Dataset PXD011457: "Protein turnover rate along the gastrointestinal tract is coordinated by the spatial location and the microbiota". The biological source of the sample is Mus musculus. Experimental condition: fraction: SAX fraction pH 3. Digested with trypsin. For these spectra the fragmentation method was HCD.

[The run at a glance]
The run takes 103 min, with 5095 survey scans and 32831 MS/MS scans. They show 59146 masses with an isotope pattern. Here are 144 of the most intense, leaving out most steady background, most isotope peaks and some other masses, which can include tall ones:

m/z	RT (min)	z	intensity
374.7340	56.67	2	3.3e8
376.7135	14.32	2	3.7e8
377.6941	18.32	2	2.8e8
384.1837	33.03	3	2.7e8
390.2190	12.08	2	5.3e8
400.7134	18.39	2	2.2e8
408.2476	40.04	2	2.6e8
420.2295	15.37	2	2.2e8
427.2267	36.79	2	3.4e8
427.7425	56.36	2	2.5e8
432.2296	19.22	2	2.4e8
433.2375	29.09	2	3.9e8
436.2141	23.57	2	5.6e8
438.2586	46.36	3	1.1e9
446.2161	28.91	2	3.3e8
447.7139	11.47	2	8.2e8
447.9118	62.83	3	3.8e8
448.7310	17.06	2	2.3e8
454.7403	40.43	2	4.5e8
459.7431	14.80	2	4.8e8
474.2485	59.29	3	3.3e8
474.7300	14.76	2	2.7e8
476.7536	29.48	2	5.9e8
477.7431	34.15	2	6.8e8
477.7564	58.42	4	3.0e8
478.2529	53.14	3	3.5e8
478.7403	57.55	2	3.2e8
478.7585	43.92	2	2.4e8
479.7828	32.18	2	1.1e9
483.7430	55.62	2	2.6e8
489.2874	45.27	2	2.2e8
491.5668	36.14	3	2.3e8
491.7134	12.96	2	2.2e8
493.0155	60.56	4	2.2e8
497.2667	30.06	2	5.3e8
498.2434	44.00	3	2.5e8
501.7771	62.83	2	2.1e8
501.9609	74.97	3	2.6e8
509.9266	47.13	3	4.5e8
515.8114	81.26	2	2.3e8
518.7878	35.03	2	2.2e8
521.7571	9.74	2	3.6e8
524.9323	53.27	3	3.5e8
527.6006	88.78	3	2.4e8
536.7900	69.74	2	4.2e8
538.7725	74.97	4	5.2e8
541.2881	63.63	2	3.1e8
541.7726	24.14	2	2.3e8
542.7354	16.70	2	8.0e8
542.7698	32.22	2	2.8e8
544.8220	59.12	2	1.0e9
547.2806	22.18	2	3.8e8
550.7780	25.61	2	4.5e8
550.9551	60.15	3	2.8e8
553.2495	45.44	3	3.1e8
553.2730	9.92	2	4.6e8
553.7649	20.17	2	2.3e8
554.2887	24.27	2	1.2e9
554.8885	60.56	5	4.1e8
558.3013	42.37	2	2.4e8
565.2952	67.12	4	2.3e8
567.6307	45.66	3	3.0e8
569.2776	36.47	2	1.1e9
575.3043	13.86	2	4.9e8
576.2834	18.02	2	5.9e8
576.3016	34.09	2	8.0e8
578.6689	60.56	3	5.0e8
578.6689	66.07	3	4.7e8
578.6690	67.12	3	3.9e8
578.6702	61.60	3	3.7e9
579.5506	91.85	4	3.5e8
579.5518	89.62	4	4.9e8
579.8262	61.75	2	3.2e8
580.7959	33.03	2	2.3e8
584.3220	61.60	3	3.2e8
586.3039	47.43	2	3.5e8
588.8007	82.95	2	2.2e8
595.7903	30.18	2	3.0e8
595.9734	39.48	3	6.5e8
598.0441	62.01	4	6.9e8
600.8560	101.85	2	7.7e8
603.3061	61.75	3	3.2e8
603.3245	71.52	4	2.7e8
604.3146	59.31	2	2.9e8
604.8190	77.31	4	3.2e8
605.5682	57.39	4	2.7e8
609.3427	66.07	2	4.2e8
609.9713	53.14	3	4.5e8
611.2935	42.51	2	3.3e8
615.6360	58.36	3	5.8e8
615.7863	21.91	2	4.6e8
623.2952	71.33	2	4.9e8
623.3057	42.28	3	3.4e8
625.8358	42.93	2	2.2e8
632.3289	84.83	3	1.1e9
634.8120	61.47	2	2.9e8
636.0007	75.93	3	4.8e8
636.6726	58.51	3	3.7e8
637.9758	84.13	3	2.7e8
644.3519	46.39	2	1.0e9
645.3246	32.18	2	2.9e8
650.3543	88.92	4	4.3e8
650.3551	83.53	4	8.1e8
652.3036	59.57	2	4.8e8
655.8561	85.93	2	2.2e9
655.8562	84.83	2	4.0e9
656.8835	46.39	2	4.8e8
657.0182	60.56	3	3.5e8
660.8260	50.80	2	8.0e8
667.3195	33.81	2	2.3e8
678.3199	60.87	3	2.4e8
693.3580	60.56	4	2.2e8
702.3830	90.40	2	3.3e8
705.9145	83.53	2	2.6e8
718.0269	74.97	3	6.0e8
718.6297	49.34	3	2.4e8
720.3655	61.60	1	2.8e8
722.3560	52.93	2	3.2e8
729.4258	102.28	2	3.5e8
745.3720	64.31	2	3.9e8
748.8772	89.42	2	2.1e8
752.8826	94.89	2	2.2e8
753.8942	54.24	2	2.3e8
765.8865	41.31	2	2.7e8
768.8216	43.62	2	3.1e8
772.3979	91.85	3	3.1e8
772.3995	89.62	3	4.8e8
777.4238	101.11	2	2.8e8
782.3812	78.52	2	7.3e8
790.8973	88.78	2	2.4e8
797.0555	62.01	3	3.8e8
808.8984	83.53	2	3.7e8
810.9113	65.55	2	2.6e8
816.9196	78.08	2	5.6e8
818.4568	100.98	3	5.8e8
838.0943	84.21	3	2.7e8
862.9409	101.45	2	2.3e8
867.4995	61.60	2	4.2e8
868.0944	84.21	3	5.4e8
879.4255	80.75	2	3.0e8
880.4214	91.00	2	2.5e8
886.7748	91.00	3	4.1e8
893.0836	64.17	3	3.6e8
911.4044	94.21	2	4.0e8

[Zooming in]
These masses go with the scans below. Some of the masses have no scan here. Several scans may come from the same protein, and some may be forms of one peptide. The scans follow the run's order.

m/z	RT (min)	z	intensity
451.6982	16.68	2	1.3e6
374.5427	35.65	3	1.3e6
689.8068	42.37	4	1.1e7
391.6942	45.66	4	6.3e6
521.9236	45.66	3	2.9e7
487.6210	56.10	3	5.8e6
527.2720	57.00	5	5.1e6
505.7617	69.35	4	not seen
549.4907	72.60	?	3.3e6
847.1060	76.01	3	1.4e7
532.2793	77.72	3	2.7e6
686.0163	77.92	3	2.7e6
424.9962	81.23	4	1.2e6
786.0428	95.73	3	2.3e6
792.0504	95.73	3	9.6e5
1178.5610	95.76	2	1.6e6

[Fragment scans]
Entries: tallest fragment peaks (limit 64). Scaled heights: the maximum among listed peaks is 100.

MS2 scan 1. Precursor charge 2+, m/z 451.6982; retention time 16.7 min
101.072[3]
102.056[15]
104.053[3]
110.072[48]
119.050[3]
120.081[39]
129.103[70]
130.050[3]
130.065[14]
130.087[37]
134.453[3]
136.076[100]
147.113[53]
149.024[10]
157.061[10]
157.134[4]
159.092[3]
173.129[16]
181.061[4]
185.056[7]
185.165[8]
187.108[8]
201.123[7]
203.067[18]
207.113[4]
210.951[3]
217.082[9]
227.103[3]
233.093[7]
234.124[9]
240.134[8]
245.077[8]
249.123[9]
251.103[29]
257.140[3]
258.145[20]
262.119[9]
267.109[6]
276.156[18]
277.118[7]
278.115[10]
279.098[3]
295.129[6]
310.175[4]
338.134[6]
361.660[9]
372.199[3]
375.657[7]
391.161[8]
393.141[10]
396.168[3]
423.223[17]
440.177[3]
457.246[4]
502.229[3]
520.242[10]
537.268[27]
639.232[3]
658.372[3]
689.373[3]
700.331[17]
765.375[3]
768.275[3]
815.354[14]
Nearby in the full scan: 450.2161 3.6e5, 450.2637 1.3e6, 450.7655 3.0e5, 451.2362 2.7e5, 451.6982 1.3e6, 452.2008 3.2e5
Fragment matches: none made
Putative IDs: no confident match

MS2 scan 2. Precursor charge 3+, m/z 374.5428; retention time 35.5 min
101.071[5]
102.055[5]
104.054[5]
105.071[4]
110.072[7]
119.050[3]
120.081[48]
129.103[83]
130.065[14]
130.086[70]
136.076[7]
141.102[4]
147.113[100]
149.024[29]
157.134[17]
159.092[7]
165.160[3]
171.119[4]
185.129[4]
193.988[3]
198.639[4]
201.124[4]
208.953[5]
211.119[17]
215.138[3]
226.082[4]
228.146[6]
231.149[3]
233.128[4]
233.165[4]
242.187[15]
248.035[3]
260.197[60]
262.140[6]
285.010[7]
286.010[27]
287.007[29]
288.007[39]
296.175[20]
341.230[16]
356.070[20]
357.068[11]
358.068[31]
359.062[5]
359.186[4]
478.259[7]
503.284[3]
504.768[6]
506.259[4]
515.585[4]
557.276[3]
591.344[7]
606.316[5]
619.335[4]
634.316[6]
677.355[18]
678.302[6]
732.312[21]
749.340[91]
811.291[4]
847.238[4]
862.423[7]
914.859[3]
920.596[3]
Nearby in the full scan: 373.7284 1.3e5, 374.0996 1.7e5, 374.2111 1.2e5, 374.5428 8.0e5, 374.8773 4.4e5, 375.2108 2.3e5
Fragment matches:
147.113	y(1)
129.103	y(1)-H2O
130.086	y(1)-NH3
260.197	y(2)
120.081	Imm-F
157.134	a(2)
341.230	b(3)
242.187	y(2)-H2O
862.423	b(7)
591.344	a(5)
504.768	y(8)++
101.071	Imm-Q
104.054	Imm-M
171.119	b(3)++
506.259	int(ARMF)
359.186	int(ARM)
185.129	b(2)
619.335	b(5)
503.284	y(4)
Putative IDs:
- LARMFQDIK (0.98)
Protein: Cullin-5 (Cul5, Q9D5V5)

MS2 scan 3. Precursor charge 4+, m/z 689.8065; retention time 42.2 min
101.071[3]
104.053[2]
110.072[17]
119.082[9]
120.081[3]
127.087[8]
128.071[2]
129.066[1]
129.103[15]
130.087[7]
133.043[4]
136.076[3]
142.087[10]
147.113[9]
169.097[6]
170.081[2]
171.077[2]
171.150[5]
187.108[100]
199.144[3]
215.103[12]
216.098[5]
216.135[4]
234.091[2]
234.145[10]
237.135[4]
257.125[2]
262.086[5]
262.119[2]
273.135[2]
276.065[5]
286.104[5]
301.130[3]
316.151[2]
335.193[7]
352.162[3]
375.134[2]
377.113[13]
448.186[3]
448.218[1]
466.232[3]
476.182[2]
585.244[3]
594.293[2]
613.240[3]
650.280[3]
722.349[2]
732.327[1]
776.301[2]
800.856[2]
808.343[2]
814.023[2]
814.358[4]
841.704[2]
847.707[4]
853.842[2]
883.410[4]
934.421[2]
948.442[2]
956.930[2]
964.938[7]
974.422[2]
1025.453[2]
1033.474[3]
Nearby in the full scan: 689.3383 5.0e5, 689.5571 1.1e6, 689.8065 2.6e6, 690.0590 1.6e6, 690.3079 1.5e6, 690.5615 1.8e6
Fragment matches:
187.108	a(2)
110.072	Imm-H
129.103	y(1)-H2O
377.113	int(TC(+57.02)D)
215.103	b(2)
234.145	y(2)
147.113	y(1)
130.087	y(1)-NH3
335.193	y(3)
964.938	y(15)++
262.086	int(TC(+57.02))
276.065	int(C(+57.02)D)
814.358	y(19)+++ M+1
237.135	int(VH)
216.135	y(2)-H2O
133.043	Imm-C(cam)
847.707	y(20)+++
883.410	y(14)++
466.232	y(4)
448.186	a(4)
136.076	Imm-Y
1033.474	y(16)++
301.130	int(HY)
352.162	int(DVH)
101.071	Imm-Q
594.293	y(5)
722.349	y(6)
814.023	y(19)+++
273.135	int(HY-CO)
257.125	int(QQ)
104.053	Imm-M
316.151	b(3)
375.134	int(C(+57.02)DV)
234.091	int(TC(+57.02)-CO)
476.182	b(4)
448.218	y(4)-H2O
Putative IDs:
- DVTC(+57.02)DVHYENYRAHC(+57.02)IQQMTSK with an M+1 precursor (0.99)
Protein: Septin-5 (Septin5, Q9Z2Q6)

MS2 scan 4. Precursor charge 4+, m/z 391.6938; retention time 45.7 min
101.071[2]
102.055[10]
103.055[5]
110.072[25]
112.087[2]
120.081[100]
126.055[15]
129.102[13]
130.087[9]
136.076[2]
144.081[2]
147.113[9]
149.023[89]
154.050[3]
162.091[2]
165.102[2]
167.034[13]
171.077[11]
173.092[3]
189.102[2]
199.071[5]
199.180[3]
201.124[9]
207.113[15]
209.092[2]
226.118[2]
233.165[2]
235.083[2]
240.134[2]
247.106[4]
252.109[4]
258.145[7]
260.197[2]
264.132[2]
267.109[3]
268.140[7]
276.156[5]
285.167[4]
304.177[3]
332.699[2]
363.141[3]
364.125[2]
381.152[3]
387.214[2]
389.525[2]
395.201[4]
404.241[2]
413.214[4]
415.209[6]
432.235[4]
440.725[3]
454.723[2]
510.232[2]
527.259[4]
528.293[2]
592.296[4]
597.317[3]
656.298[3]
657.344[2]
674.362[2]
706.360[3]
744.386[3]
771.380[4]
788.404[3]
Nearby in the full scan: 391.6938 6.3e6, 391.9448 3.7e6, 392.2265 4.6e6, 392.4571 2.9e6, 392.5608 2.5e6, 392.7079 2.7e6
Fragment matches:
120.081	Imm-F
110.072	Imm-H
207.113	y(3)++
129.102	y(1)-H2O
102.055	a(1)
147.113	y(1)
130.087	y(1)-NH3
258.145	y(2)-H2O
276.156	y(2)
199.071	b(2)-H2O
395.201	y(3)-H2O
252.109	int(NH)
413.214	y(3)
592.296	y(9)-NH3++
527.259	y(4)
285.167	int(QR)
432.235	int(FQR)
267.109	int(HE)
363.141	int(ENH-H2O)
656.298	y(5)
381.152	int(ENH)
304.177	int(RF)
510.232	y(4)-NH3
112.087	Imm-R-NH3
101.071	Imm-Q
264.132	y(4)++
Putative IDs:
- ESFQRFLENHEK (0.90)
Protein: Pre-mRNA-processing factor 40 homolog A (Prpf40a, Q9R1C7)

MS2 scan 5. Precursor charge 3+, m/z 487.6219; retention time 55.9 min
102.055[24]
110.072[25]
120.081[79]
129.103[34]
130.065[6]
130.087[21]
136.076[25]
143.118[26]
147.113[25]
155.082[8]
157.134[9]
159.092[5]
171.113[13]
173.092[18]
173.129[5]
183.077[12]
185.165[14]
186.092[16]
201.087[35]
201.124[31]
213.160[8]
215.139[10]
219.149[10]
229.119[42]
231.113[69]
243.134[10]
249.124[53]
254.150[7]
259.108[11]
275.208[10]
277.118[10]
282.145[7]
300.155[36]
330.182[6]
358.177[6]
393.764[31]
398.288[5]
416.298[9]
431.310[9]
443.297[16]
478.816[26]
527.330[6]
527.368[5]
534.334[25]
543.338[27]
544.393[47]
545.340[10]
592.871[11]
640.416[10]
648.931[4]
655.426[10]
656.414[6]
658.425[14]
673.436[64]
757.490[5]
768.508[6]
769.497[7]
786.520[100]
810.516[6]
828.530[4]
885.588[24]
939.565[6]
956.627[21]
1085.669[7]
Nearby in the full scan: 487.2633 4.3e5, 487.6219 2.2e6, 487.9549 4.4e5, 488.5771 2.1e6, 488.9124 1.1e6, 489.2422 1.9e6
Fragment matches:
786.520	y(6)
120.081	Imm-F
673.436	y(5)
249.124	a(2)
544.393	y(4)
229.119	int(VE)
300.155	int(VEA)
201.087	int(EA)
129.103	y(1)-H2O
201.124	int(VE-CO)
393.764	y(6)++
543.338	y(9)++
478.816	y(8)++
143.118	int(AV-CO)
534.334	y(9)-H2O++
147.113	y(1)
102.055	a(1)
885.588	y(7)
130.087	y(1)-NH3
956.627	y(8)
173.092	int(EA-CO)
443.297	y(7)++
185.165	int(VL-CO)
171.113	int(AV)
183.077	int(EA-H2O)
592.871	y(10)++
259.108	b(2)-H2O
655.426	y(5)-H2O
277.118	b(2)
215.139	int(LE-CO)
243.134	int(LE)
275.208	y(2)
431.310	y(3)
213.160	int(VL)
282.145	int(VEA-H2O)
1085.669	y(9)
769.497	y(6)-NH3
527.330	int(ELRK)
768.508	y(6)-H2O
358.177	b(3)-H2O
656.414	y(5)-NH3
527.368	y(4)-NH3
398.288	int(LRK)
Putative IDs:
- EFVEAVLELRKK (0.99)
Protein: Core histone macro-H2A.1 (Macroh2a1, Q9QZQ8)

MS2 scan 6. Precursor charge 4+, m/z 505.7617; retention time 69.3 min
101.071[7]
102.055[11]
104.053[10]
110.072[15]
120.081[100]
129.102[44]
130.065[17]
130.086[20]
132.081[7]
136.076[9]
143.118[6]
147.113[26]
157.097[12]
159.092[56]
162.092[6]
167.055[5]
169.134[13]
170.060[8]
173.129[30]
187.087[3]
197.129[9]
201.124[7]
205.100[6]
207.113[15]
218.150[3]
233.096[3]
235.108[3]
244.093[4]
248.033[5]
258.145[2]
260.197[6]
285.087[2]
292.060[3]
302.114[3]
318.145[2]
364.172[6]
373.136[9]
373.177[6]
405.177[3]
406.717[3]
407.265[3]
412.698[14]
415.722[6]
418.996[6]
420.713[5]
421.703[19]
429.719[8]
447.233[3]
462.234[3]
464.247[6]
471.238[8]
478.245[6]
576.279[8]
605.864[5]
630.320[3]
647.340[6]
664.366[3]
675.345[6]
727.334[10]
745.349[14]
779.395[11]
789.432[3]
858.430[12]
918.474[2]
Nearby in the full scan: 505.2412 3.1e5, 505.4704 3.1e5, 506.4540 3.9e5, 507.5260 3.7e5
Fragment matches:
120.081	Imm-F
159.092	Imm-W
129.102	y(1)-H2O
147.113	y(1)
130.086	y(1)-NH3
745.349	b(6)
169.134	int(PV-CO)
858.430	b(7)
779.395	y(6)
102.055	a(1)
727.334	b(6)-H2O
197.129	int(PV)
373.136	int(DQE)
429.719	b(7)++
101.071	Imm-Q
364.172	b(6)-H2O++
478.245	b(8)++
373.177	b(6)++
260.197	y(2)
647.340	y(5)-NH3
420.713	b(7)-H2O++
244.093	int(DQ)
664.366	y(5)
302.114	int(WD)
405.177	int(QEF)
630.320	b(5)
407.265	y(3)
258.145	b(2)
Putative IDs:
- EKRTDDIPVWDQEFLK with an M+1 precursor (0.99)
Protein: S-phase kinase-associated protein 1 (Skp1, Q9WTX5)

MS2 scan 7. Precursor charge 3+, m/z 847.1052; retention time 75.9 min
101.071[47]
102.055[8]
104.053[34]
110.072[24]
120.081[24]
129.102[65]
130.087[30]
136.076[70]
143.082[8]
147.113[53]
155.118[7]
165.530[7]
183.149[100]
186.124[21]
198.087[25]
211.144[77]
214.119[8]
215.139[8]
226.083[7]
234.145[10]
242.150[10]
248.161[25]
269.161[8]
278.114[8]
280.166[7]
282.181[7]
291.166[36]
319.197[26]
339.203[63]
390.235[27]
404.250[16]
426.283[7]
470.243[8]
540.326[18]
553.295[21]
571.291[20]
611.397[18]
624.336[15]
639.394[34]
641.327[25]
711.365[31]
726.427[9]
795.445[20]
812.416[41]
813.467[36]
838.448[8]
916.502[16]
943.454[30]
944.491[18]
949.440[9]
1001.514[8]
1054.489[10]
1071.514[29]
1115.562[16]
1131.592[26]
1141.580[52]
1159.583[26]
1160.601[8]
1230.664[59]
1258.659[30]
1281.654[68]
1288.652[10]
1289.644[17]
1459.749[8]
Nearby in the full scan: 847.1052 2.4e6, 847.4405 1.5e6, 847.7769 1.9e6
Fragment matches:
183.149	int(PL-CO)
211.144	int(PL)
136.076	Imm-Y
1281.654	y(12)
129.102	y(1)-H2O
339.203	int(PLQ)
1230.664	a(13)
147.113	y(1)
1141.580	b(12)-H2O
101.071	Imm-Q
812.416	y(8)
639.394	b(6)
104.053	Imm-M
711.365	y(7)
130.087	y(1)-NH3
943.454	y(9)
1258.659	b(13)
1071.514	y(10)
390.235	y(4)
1131.592	a(12)
319.197	y(3)
1159.583	b(12)
248.161	y(2)
641.327	y(12)++
553.295	y(5)
186.124	int(VN-CO)
571.291	b(12)-H2O++
795.445	b(8)-H2O
611.397	a(6)
540.326	b(5)
944.491	b(9)
916.502	a(9)
624.336	y(6)
242.150	int(LQ)
1054.489	y(10)-NH3
726.427	b(7)
470.243	int(PLQM)
1001.514	b(10)
214.119	int(VN)
143.082	int(AA)
426.283	b(4)
Putative IDs:
- GRLVNVSSMGGTVPLQMTSAYAATK (0.99)
Protein: Estradiol 17-beta-dehydrogenase 2 (Hsd17b2, P51658)

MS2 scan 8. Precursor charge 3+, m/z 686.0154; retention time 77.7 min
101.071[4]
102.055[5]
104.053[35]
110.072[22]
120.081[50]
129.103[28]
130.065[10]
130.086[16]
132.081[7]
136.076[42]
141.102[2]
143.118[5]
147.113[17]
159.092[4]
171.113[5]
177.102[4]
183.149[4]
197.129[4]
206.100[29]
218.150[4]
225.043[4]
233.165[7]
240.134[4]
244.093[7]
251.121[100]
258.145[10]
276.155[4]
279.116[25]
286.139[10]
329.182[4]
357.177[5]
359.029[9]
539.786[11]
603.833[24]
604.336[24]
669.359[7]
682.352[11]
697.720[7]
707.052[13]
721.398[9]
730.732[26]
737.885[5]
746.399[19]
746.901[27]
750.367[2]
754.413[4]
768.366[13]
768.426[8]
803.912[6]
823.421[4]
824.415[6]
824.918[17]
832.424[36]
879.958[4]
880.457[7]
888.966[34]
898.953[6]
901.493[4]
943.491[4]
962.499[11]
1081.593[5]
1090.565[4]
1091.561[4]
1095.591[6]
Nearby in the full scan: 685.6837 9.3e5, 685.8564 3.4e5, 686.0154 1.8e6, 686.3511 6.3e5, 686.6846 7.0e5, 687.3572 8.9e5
Fragment matches:
251.121	a(2)
120.081	Imm-F
832.424	y(15)++
104.053	Imm-M
888.966	y(16)++
129.103	y(1)-H2O
746.901	y(13)++ M+1
279.116	b(2)
604.336	y(5)
603.833	y(10)++
746.399	y(13)++
147.113	y(1)
130.086	y(1)-NH3
962.499	y(17)++
286.139	int(LGD)
880.457	y(16)-NH3++
244.093	int(GDA)
803.912	y(14)++
102.055	Imm-E
737.885	y(13)-NH3++
143.118	int(LG-CO)
171.113	int(LG)
357.177	int(LGDA)
823.421	y(15)-H2O++
1091.561	y(9)-NH3 M+1
943.491	y(8)-NH3
218.150	y(2)
879.958	y(16)-H2O++
1090.565	y(9)-NH3
329.182	y(3)-H2O
Putative IDs:
- MFLGDAVDVFEARRTEAK with an M+1 precursor (0.99)
Protein: Nucleoporin p58/p45 (Nup58, Q8R332)

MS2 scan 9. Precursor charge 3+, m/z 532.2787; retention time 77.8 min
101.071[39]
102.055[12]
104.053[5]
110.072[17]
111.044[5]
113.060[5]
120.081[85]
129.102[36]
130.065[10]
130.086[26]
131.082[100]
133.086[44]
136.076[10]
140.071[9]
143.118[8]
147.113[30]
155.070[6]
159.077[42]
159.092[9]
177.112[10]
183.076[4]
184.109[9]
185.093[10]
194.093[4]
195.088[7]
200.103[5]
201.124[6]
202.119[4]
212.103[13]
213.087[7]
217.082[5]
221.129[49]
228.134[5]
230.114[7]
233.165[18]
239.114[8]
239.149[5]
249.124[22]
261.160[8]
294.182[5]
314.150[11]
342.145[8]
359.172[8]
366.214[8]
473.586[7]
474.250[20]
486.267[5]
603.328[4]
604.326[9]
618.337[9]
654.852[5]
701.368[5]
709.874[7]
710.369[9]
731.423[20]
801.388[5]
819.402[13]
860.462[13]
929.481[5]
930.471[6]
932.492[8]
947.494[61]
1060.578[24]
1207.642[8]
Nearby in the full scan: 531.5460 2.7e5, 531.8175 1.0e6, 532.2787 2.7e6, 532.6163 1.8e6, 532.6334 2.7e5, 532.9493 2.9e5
Fragment matches:
131.082	a(2)
120.081	Imm-F
947.494	y(7)
221.129	int(TF-CO)
159.077	b(2)
101.071	Imm-Q
129.102	y(1)-H2O
147.113	y(1)
130.086	y(1)-NH3
1060.578	y(8)
249.124	int(TF)
474.250	y(7)++
731.423	y(5)
233.165	int(FL-CO)
212.103	int(QT-H2O)
860.462	y(6)
102.055	Imm-E
604.326	y(9)++
159.092	Imm-W
710.369	y(11)-NH3++
618.337	y(4)
366.214	y(5)++
1207.642	y(9)
261.160	int(FL)
230.114	int(QT)
709.874	y(11)-H2O++
201.124	int(LS)
930.471	y(7)-NH3
654.852	y(10)++
217.082	int(SE)
200.103	int(AQ)
929.481	y(7)-H2O
486.267	int(SEIR)
202.119	int(QT-CO)
Putative IDs:
- SAQTFLSEIRWEK (0.99)
Protein: Single-stranded DNA-binding protein 2 (Ssbp2, Q9CYZ8) (or a close relative)

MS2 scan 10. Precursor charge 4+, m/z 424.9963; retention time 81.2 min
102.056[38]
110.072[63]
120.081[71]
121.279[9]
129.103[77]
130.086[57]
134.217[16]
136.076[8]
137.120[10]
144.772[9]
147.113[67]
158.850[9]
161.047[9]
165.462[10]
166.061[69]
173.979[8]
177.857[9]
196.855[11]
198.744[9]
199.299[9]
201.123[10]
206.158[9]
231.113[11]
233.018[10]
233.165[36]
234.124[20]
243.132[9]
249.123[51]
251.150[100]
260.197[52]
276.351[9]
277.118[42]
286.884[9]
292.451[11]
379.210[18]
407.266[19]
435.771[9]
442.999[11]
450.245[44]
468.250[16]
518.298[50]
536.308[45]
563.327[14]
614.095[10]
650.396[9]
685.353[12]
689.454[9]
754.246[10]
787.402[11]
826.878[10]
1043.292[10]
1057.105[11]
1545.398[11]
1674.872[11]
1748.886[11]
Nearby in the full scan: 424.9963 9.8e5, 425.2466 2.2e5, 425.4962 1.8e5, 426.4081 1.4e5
Fragment matches:
251.150	b(2)
129.103	y(1)-H2O
120.081	Imm-F
147.113	y(1)
110.072	Imm-H
130.086	y(1)-NH3
260.197	y(2)
249.123	int(EF-CO)
518.298	y(4)-H2O
536.308	y(4)
450.245	b(4)
277.118	int(EF)
102.056	Imm-E
407.266	y(3)
379.210	b(3)
468.250	b(8)++
563.327	b(5)
Putative IDs:
- IHQALKEDILEFIK (0.99)
Protein: Cullin-5 (Cul5, Q9D5V5)

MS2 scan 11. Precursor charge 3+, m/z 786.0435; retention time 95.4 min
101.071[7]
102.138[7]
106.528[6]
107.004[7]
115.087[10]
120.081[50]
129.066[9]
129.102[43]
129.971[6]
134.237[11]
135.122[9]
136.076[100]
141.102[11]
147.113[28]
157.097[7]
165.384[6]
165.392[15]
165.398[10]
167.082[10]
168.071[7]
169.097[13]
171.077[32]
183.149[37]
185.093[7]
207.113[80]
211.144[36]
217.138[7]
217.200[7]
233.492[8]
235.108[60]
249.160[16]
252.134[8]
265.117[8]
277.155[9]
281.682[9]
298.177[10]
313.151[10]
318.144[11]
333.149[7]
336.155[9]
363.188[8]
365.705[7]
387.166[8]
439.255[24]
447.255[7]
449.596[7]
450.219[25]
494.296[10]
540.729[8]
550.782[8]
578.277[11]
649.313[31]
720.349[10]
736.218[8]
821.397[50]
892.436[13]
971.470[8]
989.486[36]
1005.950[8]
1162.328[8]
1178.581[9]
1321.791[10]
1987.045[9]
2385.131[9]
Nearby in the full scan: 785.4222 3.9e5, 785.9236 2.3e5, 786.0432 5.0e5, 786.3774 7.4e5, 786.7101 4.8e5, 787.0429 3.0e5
Fragment matches:
136.076	Imm-Y
207.113	a(2)
235.108	b(2)
120.081	Imm-F
821.397	y(8)
129.102	y(1)-H2O
183.149	int(PL-CO)
211.144	int(PL)
989.486	y(10)
649.313	y(6)
147.113	y(1)
450.219	y(4)
439.255	int(PLID)
892.436	y(9)
169.097	int(PA)
141.102	int(PA-CO)
578.277	y(5)
318.144	b(3)-H2O
720.349	y(7)
167.082	int(SP-H2O)
298.177	int(SPL)
336.155	b(3)
363.188	y(3)
265.117	int(YT)
971.470	y(10)-H2O
185.093	int(SP)
101.071	Imm-Q
157.097	int(SP-CO)
Putative IDs:
- AYTSPLIDMFNNPATAAQSSEK (0.99)
Protein: BAR/IMD domain-containing adapter protein 2-like 1 (Baiap2l1, Q9DBJ3)

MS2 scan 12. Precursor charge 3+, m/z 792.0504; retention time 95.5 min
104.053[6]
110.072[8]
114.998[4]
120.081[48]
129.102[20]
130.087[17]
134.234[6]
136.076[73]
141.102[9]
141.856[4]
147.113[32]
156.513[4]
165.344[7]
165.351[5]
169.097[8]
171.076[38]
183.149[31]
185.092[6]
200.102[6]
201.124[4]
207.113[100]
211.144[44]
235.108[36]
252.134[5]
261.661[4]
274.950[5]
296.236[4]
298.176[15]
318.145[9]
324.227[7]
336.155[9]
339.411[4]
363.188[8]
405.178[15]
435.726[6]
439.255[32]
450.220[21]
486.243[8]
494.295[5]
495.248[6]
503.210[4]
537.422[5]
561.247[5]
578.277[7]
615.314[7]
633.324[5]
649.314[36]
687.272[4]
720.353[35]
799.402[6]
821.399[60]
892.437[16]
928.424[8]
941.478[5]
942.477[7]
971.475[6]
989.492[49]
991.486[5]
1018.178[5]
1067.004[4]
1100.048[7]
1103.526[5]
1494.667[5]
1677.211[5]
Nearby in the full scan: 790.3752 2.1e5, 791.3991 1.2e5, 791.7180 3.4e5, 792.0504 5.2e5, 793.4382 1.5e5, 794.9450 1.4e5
Fragment matches:
207.113	a(2)
136.076	Imm-Y
821.399	y(8)
989.492	y(10)
120.081	Imm-F
211.144	int(PL)
235.108	b(2)
649.314	y(6)
720.353	y(7)
439.255	int(PLID)
147.113	y(1)
183.149	int(PL-CO)
450.220	y(4)
129.102	y(1)-H2O
130.087	y(1)-NH3
892.437	y(9)
298.176	int(SPL)
405.178	b(4)-H2O
141.102	int(PA-CO)
336.155	b(3)
318.145	b(3)-H2O
169.097	int(PA)
363.188	y(3)
486.243	y(10)-H2O++
324.227	int(PLI)
578.277	y(5)
615.314	b(6)-H2O
495.248	y(10)++
971.475	y(10)-H2O
104.053	Imm-M
200.102	int(AQ)
185.092	int(SP)
1103.526	y(11)
633.324	b(6)
561.247	y(5)-NH3
Putative IDs:
- AYTSPLIDM(+15.99)FNNPATAAQSSEK with an M+2 precursor (0.85)
Protein: BAR/IMD domain-containing adapter protein 2-like 1 (Baiap2l1, Q9DBJ3)

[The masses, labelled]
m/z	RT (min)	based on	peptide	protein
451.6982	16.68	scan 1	unassigned	-
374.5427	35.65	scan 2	LARMFQDIK	Cul5
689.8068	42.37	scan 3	DVTC(+57.02)DVHYENYRAHC(+57.02)IQQMTSK with an M+1 precursor	Septin5
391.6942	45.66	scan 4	ESFQRFLENHEK	Prpf40a
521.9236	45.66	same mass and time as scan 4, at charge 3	ESFQRFLENHEK	Prpf40a
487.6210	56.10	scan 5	EFVEAVLELRKK	Macroh2a1
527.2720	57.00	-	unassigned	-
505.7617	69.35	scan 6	EKRTDDIPVWDQEFLK with an M+1 precursor	Skp1
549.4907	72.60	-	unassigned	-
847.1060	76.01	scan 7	GRLVNVSSMGGTVPLQMTSAYAATK	Hsd17b2
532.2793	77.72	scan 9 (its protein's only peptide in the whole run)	SAQTFLSEIRWEK	Ssbp2 (or a close relative) (rests on one peptide)
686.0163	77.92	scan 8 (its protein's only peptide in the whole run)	MFLGDAVDVFEARRTEAK with an M+1 precursor	Nup58 (rests on one peptide)
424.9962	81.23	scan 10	IHQALKEDILEFIK	Cul5
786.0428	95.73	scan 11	AYTSPLIDMFNNPATAAQSSEK	Baiap2l1
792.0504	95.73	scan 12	AYTSPLIDM(+15.99)FNNPATAAQSSEK with an M+2 precursor	Baiap2l1
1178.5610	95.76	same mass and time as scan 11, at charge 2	AYTSPLIDMFNNPATAAQSSEK	Baiap2l1

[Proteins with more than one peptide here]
- Scans 2 and 10: 2 peptides of Cullin-5 (Cul5, Q9D5V5). These scans cover residues 61-74 and 493-501 of its 780 residues.